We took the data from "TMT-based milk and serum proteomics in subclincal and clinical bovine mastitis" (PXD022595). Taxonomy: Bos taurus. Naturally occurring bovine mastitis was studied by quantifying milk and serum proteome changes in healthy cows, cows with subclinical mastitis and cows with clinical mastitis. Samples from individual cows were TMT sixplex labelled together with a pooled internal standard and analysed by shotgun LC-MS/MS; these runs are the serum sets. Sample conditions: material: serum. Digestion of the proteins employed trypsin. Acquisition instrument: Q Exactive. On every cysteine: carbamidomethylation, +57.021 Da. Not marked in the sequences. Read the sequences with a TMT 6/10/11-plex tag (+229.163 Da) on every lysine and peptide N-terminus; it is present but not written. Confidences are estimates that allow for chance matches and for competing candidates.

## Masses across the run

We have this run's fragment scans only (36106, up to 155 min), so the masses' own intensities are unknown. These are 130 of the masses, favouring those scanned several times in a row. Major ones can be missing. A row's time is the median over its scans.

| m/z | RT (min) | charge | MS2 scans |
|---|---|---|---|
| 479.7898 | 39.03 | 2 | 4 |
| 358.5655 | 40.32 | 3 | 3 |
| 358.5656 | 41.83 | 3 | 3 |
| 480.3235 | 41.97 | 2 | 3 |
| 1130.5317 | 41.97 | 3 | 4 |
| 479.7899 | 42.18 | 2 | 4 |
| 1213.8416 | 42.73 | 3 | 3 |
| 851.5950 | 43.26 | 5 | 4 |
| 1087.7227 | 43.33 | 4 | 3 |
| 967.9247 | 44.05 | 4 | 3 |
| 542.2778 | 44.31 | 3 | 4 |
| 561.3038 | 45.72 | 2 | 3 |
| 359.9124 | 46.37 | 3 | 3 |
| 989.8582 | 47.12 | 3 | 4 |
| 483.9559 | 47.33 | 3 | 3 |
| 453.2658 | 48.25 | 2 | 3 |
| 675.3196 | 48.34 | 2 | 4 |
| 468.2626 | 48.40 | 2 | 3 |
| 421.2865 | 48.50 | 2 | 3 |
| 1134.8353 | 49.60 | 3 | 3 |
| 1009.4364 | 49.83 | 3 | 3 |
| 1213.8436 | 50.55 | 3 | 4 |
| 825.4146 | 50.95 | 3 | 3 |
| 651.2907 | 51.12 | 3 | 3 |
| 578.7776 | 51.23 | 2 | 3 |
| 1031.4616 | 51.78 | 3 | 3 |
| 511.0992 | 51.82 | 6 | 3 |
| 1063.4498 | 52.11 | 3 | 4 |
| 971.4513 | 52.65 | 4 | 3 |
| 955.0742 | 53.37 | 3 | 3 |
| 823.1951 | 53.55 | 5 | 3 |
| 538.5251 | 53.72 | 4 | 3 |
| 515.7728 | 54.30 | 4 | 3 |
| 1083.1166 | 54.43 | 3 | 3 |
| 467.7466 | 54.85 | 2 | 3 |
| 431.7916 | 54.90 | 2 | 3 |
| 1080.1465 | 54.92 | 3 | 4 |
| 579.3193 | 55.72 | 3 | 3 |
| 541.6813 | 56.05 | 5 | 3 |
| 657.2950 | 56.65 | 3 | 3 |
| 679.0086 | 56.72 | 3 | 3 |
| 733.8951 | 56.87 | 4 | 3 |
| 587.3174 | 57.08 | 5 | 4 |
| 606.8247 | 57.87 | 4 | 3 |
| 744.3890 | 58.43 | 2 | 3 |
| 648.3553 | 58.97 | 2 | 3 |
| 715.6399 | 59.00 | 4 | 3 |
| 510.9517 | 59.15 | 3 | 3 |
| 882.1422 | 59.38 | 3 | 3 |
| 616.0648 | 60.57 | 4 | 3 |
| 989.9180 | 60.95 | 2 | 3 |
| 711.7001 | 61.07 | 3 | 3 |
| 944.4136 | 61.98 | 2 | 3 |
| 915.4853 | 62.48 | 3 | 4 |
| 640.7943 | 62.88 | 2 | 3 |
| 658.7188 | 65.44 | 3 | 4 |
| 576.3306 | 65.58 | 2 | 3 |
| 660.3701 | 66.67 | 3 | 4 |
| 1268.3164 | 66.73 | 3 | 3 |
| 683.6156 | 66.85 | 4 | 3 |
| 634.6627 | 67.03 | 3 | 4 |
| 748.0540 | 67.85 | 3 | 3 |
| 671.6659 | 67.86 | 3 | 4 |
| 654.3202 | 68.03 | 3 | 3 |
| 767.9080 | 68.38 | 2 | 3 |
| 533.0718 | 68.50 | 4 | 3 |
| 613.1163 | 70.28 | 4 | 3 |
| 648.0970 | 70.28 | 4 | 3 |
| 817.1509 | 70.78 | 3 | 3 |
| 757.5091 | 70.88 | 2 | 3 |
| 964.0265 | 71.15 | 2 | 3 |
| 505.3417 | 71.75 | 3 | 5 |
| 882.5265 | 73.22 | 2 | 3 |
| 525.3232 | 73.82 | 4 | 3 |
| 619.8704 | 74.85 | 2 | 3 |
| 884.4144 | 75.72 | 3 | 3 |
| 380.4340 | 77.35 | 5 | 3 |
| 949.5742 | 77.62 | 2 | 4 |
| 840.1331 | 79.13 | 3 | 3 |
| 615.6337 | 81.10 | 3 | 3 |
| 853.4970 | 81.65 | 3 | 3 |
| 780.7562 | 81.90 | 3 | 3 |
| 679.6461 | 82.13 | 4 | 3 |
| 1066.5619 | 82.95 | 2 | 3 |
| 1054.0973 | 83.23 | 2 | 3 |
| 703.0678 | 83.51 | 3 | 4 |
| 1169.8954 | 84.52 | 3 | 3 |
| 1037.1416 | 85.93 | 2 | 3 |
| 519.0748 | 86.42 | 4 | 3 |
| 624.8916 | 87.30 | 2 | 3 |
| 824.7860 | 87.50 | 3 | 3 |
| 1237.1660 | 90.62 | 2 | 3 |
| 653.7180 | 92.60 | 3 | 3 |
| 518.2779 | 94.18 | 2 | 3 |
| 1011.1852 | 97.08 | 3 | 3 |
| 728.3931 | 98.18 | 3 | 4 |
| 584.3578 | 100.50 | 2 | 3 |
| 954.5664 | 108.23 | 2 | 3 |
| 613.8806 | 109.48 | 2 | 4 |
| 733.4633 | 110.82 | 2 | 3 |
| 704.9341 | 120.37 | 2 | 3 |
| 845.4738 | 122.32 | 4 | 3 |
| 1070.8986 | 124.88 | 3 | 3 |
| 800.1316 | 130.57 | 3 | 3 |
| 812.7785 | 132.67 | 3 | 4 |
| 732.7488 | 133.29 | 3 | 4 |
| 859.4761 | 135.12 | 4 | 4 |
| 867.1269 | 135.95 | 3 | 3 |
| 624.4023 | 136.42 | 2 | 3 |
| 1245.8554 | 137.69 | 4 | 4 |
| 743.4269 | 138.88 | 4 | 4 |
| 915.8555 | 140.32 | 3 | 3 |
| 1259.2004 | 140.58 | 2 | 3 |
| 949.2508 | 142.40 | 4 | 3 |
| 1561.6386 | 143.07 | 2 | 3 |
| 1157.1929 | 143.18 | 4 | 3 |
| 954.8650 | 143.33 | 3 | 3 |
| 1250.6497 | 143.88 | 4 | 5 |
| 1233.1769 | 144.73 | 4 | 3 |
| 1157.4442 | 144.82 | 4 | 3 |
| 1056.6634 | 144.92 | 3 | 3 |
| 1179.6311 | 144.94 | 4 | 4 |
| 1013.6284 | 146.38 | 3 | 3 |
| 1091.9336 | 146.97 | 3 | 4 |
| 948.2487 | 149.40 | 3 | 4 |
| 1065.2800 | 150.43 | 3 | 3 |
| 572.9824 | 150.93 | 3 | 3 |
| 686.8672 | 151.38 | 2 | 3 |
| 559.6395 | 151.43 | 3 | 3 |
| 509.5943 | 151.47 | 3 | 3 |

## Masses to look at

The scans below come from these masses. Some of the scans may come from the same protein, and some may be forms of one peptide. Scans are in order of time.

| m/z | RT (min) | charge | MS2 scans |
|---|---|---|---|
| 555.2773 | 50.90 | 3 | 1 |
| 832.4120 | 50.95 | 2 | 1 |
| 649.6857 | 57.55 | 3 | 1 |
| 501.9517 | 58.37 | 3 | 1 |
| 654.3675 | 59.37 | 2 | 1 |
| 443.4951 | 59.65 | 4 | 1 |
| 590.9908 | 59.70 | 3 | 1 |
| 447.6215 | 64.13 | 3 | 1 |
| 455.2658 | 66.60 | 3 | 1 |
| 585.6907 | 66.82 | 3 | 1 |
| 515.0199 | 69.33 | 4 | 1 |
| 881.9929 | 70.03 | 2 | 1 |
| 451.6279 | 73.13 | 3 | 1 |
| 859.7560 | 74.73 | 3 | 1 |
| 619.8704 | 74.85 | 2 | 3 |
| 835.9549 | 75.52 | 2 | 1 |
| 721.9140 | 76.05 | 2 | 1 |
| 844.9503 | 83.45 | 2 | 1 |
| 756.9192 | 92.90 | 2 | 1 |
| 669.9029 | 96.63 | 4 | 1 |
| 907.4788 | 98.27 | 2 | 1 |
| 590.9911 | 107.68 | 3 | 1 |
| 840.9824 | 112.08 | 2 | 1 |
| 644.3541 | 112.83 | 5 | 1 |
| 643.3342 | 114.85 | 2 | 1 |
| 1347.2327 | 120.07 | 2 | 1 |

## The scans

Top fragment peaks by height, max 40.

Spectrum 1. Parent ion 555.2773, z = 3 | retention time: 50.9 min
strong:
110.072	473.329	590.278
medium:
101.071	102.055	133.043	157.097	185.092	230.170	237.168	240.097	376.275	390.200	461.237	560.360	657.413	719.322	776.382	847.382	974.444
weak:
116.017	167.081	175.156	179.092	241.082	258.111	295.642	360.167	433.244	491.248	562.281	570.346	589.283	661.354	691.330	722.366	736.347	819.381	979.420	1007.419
Fragment assignments: immonium Q at 101.071 | immonium E at 102.055 | immonium C(cam) at 133.043 | internal PS-CO at 157.097 | internal PS-H2O at 167.081 | internal PS at 185.092 | whole tag at 230.170 | y2^2 at 237.168 | y1 at 376.275 | b1 at 390.200 | a2 at 433.244 | b2 at 461.237 | y2 at 473.329 | y3 at 560.360 | a3 at 562.281 | b3 at 590.278 | y4 at 657.413 | a4 at 691.330 | b4 at 719.322 | a5 at 819.381 | b5 at 847.382 | a6 at 979.420 | b6 at 1007.419
Proposed sequence: CAEEQCPSPK (99%)

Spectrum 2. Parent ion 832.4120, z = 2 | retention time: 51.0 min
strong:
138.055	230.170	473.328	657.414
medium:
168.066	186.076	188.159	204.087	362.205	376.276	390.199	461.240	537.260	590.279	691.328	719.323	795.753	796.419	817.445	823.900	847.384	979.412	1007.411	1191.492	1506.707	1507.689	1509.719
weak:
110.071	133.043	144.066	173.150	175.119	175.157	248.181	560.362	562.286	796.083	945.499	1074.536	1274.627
Same neutral mass as scan 1, at another charge and at about the same time. Recurring here: that scan's b3, b4, b5, b6, y1, y2, y3 and y4.
Fragment assignments: immonium C(cam) at 133.043 | whole tag at 230.170 | a1 at 362.205 | y1 at 376.276 | b1 at 390.199 | b2 at 461.240 | y2 at 473.328 | y3 at 560.362 | a3 at 562.286 | b3 at 590.279 | y4 at 657.414 | a4 at 691.328 | b4 at 719.323 | y5 at 817.445 | precursor-NH3^2 at 823.900 | b5 at 847.384 | y6 at 945.499 | a6 at 979.412 | b6 at 1007.411 | y7 at 1074.536 | b8 at 1191.492 | y9 at 1274.627
Proposed sequence: CAEEQCPSPK (99%)

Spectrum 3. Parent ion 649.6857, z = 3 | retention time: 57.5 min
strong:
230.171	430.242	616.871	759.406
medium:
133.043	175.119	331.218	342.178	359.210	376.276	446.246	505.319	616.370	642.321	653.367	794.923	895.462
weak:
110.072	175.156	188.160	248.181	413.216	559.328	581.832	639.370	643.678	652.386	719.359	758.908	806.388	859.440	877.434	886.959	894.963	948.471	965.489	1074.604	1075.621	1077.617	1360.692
Fragment assignments: immonium C(cam) at 133.043 | y1 at 175.119 | whole tag at 230.171 | a1 at 331.218 | y3-NH3 at 342.178 | b1 at 359.210 | y4-NH3 at 413.216 | y4 at 430.242 | b2 at 446.246 | b3 at 559.328 | y6 at 642.321 | precursor-H2O^3 at 643.678 | b8^2 at 653.367 | b4 at 719.359 | b10^2 at 759.406 | b11^2 at 794.923 | b5 at 806.388 | b6 at 877.434 | b13^2 at 886.959 | b7 at 948.471
Proposed sequence: ESLCSAAKPDAPSR (99%)

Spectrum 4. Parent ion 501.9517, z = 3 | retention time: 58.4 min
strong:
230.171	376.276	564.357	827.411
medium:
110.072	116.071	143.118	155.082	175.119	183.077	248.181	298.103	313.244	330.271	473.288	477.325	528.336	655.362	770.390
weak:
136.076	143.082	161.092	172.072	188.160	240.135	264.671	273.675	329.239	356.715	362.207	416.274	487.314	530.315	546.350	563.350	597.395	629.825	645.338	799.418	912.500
Fragment assignments: immonium Y at 136.076 | whole tag at 230.171 | b1 at 329.239 | y1 at 376.276 | b3 at 655.362 | b4 at 770.390
Proposed sequence: VYYDISSAK (40%)

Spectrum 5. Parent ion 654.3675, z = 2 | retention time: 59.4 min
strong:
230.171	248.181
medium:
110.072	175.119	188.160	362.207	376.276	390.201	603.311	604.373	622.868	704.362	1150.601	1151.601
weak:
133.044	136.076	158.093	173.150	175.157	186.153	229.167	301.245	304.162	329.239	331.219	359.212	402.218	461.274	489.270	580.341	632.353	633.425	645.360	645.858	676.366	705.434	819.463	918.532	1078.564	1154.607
Fragment assignments: immonium C(cam) at 133.044 | whole tag at 230.171 | a1 at 362.207 | y1 at 376.276 | b1 at 390.201 | a2 at 461.274 | b2 at 489.270 | b3 at 603.311 | y3 at 604.373 | precursor-H2O^2 at 645.360 | precursor-NH3^2 at 645.858 | a4 at 676.366 | b4 at 704.362 | y5 at 819.463 | y6 at 918.532
Proposed sequence: CVNTPMK (98%)

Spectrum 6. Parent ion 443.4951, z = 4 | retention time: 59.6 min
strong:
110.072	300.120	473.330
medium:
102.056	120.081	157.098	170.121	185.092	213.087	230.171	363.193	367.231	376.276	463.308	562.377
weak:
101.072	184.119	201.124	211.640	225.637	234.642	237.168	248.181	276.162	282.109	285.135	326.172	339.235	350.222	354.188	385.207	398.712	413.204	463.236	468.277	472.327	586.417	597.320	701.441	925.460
Fragment assignments: immonium Q at 101.072 | immonium E at 102.056 | immonium H at 110.072 | immonium F at 120.081 | b1^2 at 184.119 | b2-H2O^2 at 225.637 | whole tag at 230.171 | b2^2 at 234.642 | internal FH at 285.135 | a1 at 339.235 | y4^2 at 350.222 | b4-H2O^2 at 354.188 | b4^2 at 363.193 | b1 at 367.231 | y1 at 376.276 | b5^2 at 398.712 | b6^2 at 463.236 | y2 at 463.308 | b2 at 468.277 | y3 at 562.377 | b3 at 597.320 | b6 at 925.460
Proposed sequence: HTEQAEFHVSK (99%)

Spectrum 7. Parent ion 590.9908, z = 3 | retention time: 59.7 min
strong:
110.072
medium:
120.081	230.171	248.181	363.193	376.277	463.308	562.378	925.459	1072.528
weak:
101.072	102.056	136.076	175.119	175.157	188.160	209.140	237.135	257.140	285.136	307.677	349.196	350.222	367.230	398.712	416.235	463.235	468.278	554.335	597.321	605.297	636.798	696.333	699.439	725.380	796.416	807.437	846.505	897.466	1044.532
Same neutral mass as scan 6, in a different charge state and at about the same time. Shared peaks include that scan's b4^2, b5^2, b6, b6^2, y1, y2, y3 and y4^2.
Fragment assignments: immonium Q at 101.072 | immonium E at 102.056 | immonium H at 110.072 | immonium F at 120.081 | internal HV-CO at 209.140 | whole tag at 230.171 | internal HV at 237.135 | internal FH-CO at 257.140 | internal FH at 285.136 | y4^2 at 350.222 | b4^2 at 363.193 | b1 at 367.230 | y1 at 376.277 | b5^2 at 398.712 | b6^2 at 463.235 | y2 at 463.308 | b2 at 468.278 | y3 at 562.378 | b3 at 597.321 | b8^2 at 605.297 | y4 at 699.439 | b4 at 725.380 | b5 at 796.416 | y5 at 846.505 | a6 at 897.466 | b6 at 925.459 | a7 at 1044.532 | b7 at 1072.528
Proposed sequence: HTEQAEFHVSK (99%)

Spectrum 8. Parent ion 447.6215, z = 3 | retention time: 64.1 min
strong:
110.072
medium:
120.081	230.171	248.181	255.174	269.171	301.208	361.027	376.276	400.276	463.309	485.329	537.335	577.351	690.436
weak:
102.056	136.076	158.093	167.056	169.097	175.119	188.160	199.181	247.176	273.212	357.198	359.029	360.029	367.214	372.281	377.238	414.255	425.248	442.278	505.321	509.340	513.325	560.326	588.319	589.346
Fragment assignments: immonium H at 110.072 | whole tag at 230.171 | b3^2 at 269.171 | a1 at 273.212 | b1 at 301.208 | a2 at 372.281 | y1 at 376.276 | b2 at 400.276 | y2 at 463.309 | a3 at 509.340 | b3 at 537.335 | y3-NH3 at 560.326 | y3 at 577.351 | y4 at 690.436
Proposed sequence: AVHILNSK picked at isotope +1 (99%)

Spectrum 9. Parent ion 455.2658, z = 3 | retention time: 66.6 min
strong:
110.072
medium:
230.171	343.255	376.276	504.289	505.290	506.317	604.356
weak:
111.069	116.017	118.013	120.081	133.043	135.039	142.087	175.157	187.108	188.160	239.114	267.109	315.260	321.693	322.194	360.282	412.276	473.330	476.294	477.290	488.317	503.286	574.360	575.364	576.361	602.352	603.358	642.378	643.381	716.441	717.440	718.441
Fragment assignments: immonium C(cam) at 133.043 | whole tag at 230.171 | a1 at 315.260 | b1 at 343.255 | y1 at 376.276 | b4 at 642.378 | b4+i at 643.381
Proposed sequence: IPMAPSCK picked at isotope +2 (45%); or LPYQCPK (5%)

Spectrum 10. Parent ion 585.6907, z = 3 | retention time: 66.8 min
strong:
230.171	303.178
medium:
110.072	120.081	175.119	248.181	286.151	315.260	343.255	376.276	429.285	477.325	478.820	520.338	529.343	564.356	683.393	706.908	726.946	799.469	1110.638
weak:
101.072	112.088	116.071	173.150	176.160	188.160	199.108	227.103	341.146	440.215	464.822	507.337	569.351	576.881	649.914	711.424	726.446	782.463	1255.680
Fragment assignments: immonium Q at 101.072 | immonium R-NH3 at 112.088 | y1 at 175.119 | internal PE-CO at 199.108 | internal PE at 227.103 | whole tag at 230.171 | y2-NH3 at 286.151 | y2 at 303.178 | a1 at 315.260 | internal PEN at 341.146 | b1 at 343.255 | internal PENV at 440.215 | b3 at 569.351 | b4 at 683.393 | y10^2 at 706.908 | b9^2 at 726.946 | b5 at 782.463
Proposed sequence: LPENVVVKDQR (99%)

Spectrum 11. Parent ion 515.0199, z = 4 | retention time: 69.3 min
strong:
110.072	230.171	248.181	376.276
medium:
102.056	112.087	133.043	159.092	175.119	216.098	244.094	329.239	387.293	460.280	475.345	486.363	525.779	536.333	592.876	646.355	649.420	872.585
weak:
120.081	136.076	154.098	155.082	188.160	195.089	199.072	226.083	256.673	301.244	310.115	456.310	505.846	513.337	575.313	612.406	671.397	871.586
Fragment assignments: immonium E at 102.056 | immonium H at 110.072 | immonium C(cam) at 133.043 | immonium W at 159.092 | whole tag at 230.171 | a1 at 301.244 | internal GHD at 310.115 | b1 at 329.239 | y1 at 376.276 | b2 at 460.280 | y2 at 475.345 | y7^2 at 525.779 | y8^2 at 575.313 | y3 at 612.406 | b3 at 646.355
Proposed sequence: VMWCTVGHDEHVK picked at isotope +1 (99%)

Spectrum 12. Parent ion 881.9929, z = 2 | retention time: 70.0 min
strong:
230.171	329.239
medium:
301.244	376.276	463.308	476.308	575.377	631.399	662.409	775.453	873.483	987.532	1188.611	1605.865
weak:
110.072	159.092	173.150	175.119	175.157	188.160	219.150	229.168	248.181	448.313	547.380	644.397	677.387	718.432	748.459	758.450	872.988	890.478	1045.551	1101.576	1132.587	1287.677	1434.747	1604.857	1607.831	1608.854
Fragment assignments: whole tag at 230.171 | a1 at 301.244 | b1 at 329.239 | y1 at 376.276 | a2 at 448.313 | y2 at 463.308 | b2 at 476.308 | a3 at 547.380 | b3 at 575.377 | y4 at 631.399 | b4-H2O at 644.397 | b4 at 662.409 | y5 at 718.432 | y6 at 775.453 | precursor-H2O^2 at 872.988 | precursor-NH3^2 at 873.483 | y7 at 890.478 | y8 at 987.532 | b8 at 1045.551 | y9 at 1101.576 | b9 at 1132.587 | y10 at 1188.611 | y11 at 1287.677 | y12 at 1434.747
Proposed sequence: VFVSNPDGSPASK (99%)

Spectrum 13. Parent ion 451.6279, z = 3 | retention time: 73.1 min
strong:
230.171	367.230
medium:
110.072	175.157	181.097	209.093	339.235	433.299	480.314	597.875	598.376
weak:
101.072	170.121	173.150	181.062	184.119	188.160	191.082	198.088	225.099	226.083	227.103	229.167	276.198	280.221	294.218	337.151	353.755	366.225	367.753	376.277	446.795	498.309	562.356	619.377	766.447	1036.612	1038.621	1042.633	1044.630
Fragment assignments: immonium H at 110.072 | b1^2 at 184.119 | whole tag at 230.171 | a1 at 339.235 | b1 at 367.230 | y1 at 376.277 | b2 at 480.314
Proposed sequence: HLPELRK picked at isotope +2 (75%)

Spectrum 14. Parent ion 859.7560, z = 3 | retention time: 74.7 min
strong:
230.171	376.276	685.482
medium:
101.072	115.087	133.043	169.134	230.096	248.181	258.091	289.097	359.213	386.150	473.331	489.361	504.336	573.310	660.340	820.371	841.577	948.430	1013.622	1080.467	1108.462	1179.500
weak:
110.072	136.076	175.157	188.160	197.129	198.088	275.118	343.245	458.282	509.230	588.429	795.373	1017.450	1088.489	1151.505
Fragment assignments: immonium Q at 101.072 | immonium C(cam) at 133.043 | internal VP-CO at 169.134 | internal VP at 197.129 | internal PC-CO at 230.096 | whole tag at 230.171 | internal PC at 258.091 | internal CQ at 289.097 | y4^2 at 343.245 | b1 at 359.213 | y1 at 376.276 | internal PCQ at 386.150 | b2 at 458.282 | y2 at 489.361 | b3 at 573.310 | y3 at 588.429 | b4 at 660.340 | y4 at 685.482 | b5 at 820.371 | y6 at 841.577 | b6 at 948.430 | y8 at 1013.622 | a7 at 1080.467 | b7 at 1108.462 | a8 at 1151.505 | b8 at 1179.500
Proposed sequence: EVDSCQCAPCQGN[+0.9840]GVPVLK (98%)

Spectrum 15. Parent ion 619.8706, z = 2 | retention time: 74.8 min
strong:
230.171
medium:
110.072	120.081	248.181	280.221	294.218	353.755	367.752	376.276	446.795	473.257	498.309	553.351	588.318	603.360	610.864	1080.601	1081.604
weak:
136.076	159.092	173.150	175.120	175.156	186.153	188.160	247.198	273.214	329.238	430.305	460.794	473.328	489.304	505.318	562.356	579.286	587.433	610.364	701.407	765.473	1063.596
Fragment assignments: immonium F at 120.081 | whole tag at 230.171 | a1 at 273.214 | y1 at 376.276 | b3 at 473.257 | y2 at 505.318 | precursor-H2O^2 at 610.364 | precursor-H2O^2+i at 610.864 | y4 at 765.473
Proposed sequence: AGDFLEK picked at isotope +1 (45%)

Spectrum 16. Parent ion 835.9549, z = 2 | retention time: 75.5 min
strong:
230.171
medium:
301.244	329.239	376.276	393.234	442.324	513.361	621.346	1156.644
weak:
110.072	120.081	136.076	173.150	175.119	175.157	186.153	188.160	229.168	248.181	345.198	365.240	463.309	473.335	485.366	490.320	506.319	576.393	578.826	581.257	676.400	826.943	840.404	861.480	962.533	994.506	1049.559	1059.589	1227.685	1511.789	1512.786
Fragment assignments: immonium Y at 136.076 | whole tag at 230.171 | a1 at 365.240 | y1 at 376.276 | b1 at 393.234 | y2 at 490.320 | b2 at 506.319 | b3 at 621.346 | y3 at 676.400 | precursor-NH3^2 at 826.943 | y5 at 861.480 | y6 at 962.533 | b7 at 994.506 | y7 at 1049.559
Proposed sequence: YLDSTGQWNK picked at isotope +1 (99%)

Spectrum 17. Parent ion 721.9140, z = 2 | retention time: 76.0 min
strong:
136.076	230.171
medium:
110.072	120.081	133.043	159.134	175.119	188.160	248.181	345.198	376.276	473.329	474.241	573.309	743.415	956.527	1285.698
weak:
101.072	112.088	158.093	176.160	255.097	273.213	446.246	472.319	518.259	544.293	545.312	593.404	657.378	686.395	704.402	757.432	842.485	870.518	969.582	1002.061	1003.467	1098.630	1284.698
Fragment assignments: immonium Q at 101.072 | immonium R-NH3 at 112.088 | y1-NH3 at 158.093 | y1 at 175.119 | whole tag at 230.171 | b1 at 345.198 | a2 at 446.246 | b2 at 474.241 | a3 at 545.312 | b3 at 573.309 | b4 at 686.395 | b5 at 743.415 | y7 at 757.432 | b6 at 842.485 | y8 at 870.518 | b7 at 956.527 | y9 at 969.582 | y10 at 1098.630
Proposed sequence: DEVLGVNIQAR (99%)

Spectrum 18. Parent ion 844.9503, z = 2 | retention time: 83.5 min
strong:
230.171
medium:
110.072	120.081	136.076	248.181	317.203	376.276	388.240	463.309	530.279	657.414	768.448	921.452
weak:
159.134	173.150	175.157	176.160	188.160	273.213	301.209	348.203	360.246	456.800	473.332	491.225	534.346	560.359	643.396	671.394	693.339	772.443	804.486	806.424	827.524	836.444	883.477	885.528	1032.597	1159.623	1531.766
Fragment assignments: immonium F at 120.081 | immonium Y at 136.076 | whole tag at 230.171 | a1 at 273.213 | b1 at 301.209 | y1 at 376.276 | y2 at 463.309 | b3 at 530.279 | y3 at 534.346 | b4 at 693.339 | y5 at 768.448 | b5 at 806.424 | precursor-NH3^2 at 836.444 | y6 at 883.477 | b6 at 921.452 | y8 at 1159.623
Proposed sequence: ANDYLDSFASK (99%)

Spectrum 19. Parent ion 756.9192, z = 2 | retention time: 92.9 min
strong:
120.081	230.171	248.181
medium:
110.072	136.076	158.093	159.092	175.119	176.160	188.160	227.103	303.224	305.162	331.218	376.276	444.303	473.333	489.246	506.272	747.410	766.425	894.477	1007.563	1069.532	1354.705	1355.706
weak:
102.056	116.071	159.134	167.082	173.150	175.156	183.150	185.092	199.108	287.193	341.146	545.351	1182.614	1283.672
Fragment assignments: no assignments
Proposed sequence: not identified

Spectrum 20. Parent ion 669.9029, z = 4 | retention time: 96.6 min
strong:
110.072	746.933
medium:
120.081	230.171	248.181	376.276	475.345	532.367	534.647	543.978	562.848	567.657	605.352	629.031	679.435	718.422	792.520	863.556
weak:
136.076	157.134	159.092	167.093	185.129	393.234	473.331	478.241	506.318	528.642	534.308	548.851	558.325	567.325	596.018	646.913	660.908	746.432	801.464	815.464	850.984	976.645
Fragment assignments: immonium H at 110.072 | immonium F at 120.081 | immonium Y at 136.076 | internal AL-CO at 157.134 | internal AL at 185.129 | whole tag at 230.171 | y1 at 376.276 | b1 at 393.234 | y2 at 475.345 | b2 at 506.318 | y3 at 532.367 | b10^3 at 543.978 | b5^2 at 562.848 | b11^3 at 567.657 | b12^3 at 605.352 | b13^3 at 629.031 | b7^2 at 660.908 | y4 at 679.435 | b8^2 at 718.422 | b9^2 at 746.933 | y5 at 792.520 | b10^2 at 815.464 | b11^2 at 850.984 | y6 at 863.556 | y7 at 976.645
Proposed sequence: YIFNKPVDGHALAIFGVK (99%)

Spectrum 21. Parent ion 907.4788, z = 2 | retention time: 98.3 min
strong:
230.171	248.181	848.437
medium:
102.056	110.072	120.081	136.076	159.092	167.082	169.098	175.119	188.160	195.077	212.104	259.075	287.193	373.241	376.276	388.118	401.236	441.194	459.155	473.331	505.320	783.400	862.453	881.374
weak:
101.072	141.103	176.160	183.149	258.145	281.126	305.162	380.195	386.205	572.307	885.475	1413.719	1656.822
Fragment assignments: immonium F at 120.081 | immonium Y at 136.076 | immonium W at 159.092 | y1 at 175.119 | whole tag at 230.171 | b1 at 287.193 | y2-NH3 at 305.162 | a2 at 373.241 | b2 at 401.236 | y12 at 1413.719
Proposed sequence: GNPGSTWLTSYVFR (90%)

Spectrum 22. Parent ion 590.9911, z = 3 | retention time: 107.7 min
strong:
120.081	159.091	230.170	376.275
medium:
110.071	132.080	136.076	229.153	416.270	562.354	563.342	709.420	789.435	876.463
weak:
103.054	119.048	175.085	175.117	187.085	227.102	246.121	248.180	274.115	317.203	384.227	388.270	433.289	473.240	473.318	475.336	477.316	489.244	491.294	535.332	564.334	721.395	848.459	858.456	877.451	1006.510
Fragment assignments: immonium F at 120.081 | immonium W at 159.091 | internal PE at 227.102 | whole tag at 230.170 | b1 at 317.203 | y1 at 376.275 | a2 at 388.270 | b2 at 416.270 | internal VFPE at 473.240 | y2 at 562.354 | b3 at 563.342 | y3 at 709.420 | b5 at 789.435 | b6-H2O at 858.456 | b6 at 876.463
Proposed sequence: SVFPESWFWK (99%)

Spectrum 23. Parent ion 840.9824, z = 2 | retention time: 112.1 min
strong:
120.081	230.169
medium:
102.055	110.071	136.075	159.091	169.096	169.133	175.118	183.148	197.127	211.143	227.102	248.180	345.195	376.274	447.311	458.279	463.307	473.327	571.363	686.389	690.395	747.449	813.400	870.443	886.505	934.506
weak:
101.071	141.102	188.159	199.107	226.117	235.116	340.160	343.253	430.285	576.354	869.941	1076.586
Fragment assignments: immonium F at 120.081 | y1 at 175.118 | whole tag at 230.169 | b1 at 345.195 | a2 at 430.285 | b2 at 458.279 | b3 at 571.363 | y7 at 747.449 | b6 at 934.506 | b8 at 1076.586
Proposed sequence: DLLFTDAAIGFLR (99%)

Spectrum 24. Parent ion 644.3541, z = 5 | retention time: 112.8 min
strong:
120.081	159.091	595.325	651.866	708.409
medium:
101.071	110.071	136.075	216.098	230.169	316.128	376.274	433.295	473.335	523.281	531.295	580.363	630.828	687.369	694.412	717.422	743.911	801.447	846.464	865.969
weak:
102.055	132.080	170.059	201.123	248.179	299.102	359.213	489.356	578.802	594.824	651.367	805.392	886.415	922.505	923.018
Fragment assignments: immonium Q at 101.071 | immonium E at 102.055 | immonium H at 110.071 | immonium F at 120.081 | immonium W at 159.091 | internal LS at 201.123 | internal SQ at 216.098 | whole tag at 230.169 | internal WE at 316.128 | y4^2 at 359.213 | y1 at 376.274 | y2 at 433.295 | y7^2 at 523.281 | b3 at 531.295 | y8-NH3^2 at 578.802 | y3 at 580.363 | b7^2 at 595.325 | y9^2 at 630.828 | b8^2 at 651.866 | y10^2 at 687.369 | b9^2 at 708.409 | y4 at 717.422 | y11^2 at 743.911 | b10^2 at 801.447 | y5 at 846.464 | b11^2 at 865.969 | b12^2 at 922.505
Proposed sequence: SVDGKEDLIWELLSQAQEHFGK picked at isotope +1 (99%)

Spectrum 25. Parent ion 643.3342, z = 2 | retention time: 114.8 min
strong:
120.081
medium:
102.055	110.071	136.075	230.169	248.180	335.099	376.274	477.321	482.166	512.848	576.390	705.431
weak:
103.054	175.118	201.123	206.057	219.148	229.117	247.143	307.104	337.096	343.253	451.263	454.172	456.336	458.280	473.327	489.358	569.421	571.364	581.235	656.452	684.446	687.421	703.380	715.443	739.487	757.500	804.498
Fragment assignments: no assignments
Proposed sequence: unknown

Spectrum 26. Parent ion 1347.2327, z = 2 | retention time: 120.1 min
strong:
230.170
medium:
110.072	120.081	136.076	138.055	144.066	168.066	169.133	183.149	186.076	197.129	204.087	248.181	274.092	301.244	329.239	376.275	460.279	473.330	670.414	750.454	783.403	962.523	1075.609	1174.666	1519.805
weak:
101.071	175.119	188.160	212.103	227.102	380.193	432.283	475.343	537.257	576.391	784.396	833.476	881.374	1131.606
Fragment assignments: immonium F at 120.081 | immonium Y at 136.076 | whole tag at 230.170 | a1 at 301.244 | b1 at 329.239 | y1 at 376.275 | a2 at 432.283 | b2 at 460.279 | y2 at 475.343 | y3 at 576.391 | b4 at 670.414 | y5 at 750.454 | b5 at 833.476 | b6 at 962.523 | b7 at 1075.609 | b8 at 1174.666
Proposed sequence: VMPLYELVTATDFAYSSTVK (99%)

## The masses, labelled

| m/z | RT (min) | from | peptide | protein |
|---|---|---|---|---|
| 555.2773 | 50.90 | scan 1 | CAEEQCPSPK | Complement C3 (E1B805) |
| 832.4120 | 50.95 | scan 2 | CAEEQCPSPK | Complement C3 (E1B805) |
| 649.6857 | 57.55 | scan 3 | ESLCSAAKPDAPSR | Complement C3 (E1B805) |
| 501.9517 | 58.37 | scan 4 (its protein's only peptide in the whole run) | VYYDISSAK (only a guess) | ROCK2, if the peptide is right (rests on one peptide) |
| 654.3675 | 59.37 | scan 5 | CVNTPMK | INHCA |
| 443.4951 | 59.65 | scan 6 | HTEQAEFHVSK | SERPINA3-5 |
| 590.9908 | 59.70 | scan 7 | HTEQAEFHVSK | SERPINA3-5 |
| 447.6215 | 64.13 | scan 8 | AVHILNSK picked at isotope +1 | Complement C3 (E1B805) |
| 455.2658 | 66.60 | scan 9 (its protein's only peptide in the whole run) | IPMAPSCK picked at isotope +2 (only a guess) | DNAH8, if the peptide is right (rests on one peptide) |
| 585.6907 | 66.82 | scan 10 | LPENVVVKDQR | SERPINA3-5 |
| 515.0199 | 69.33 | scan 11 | VMWCTVGHDEHVK picked at isotope +1 | INHCA |
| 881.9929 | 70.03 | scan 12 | VFVSNPDGSPASK | Complement C3 (E1B805) |
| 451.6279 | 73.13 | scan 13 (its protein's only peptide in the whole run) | HLPELRK picked at isotope +2 (uncertain) | DNAH8, if the peptide is right (rests on one peptide) |
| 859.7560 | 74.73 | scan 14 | EVDSCQCAPCQGN[+0.9840]GVPVLK | C8B |
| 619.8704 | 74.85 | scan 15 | AGDFLEK picked at isotope +1 (only a guess) | Complement C3 (E1B805), if the peptide is right |
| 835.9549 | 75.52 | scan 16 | YLDSTGQWNK picked at isotope +1 | Complement C3 (E1B805) |
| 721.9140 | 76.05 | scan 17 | DEVLGVNIQAR | Complement C3 (E1B805) |
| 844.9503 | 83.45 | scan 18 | ANDYLDSFASK | Complement C3 (E1B805) |
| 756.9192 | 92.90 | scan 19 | unknown | - |
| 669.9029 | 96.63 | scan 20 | YIFNKPVDGHALAIFGVK | Complement C3 (E1B805) |
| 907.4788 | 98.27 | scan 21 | GNPGSTWLTSYVFR | Complement C3 (E1B805) |
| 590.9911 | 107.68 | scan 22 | SVFPESWFWK | Complement C3 (E1B805) |
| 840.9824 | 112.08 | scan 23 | DLLFTDAAIGFLR | INHCA |
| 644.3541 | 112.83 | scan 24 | SVDGKEDLIWELLSQAQEHFGK picked at isotope +1 | INHCA |
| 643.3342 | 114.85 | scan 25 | unknown | - |
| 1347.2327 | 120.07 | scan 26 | VMPLYELVTATDFAYSSTVK | C8B |

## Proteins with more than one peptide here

- Scans 1, 2, 3, 8, 12, 16, 17, 18, 20, 21 and 22: 10 peptides of Complement C3 (LOC528040, E1B805). These scans cover residues 252-280, 376-388, 600-607, 769-778, 872-885, 1022-1031, 1066-1079, 1201-1211 and 1512-1521 of its 1662 residues. Scan 15 may belong here too.
- Scans 5, 11, 23 and 24: 4 peptides of Inhibitor of carbonic anhydrase (INHCA, A0A3Q1MUV9). These scans cover residues 279-300, 316-328, 363-375 and 446-452 of its 708 residues.
- Scans 6, 7 and 10: 2 peptides of Serpin A3-5 (SERPINA3-5, A2I7N1). These scans cover residues 25-35 and 219-229 of its 411 residues.
- Scans 14 and 26: 2 peptides of Complement component C8 beta chain (C8B, A0AAA9TJ14). These scans cover residues 467-486 and 499-517 of its 590 residues.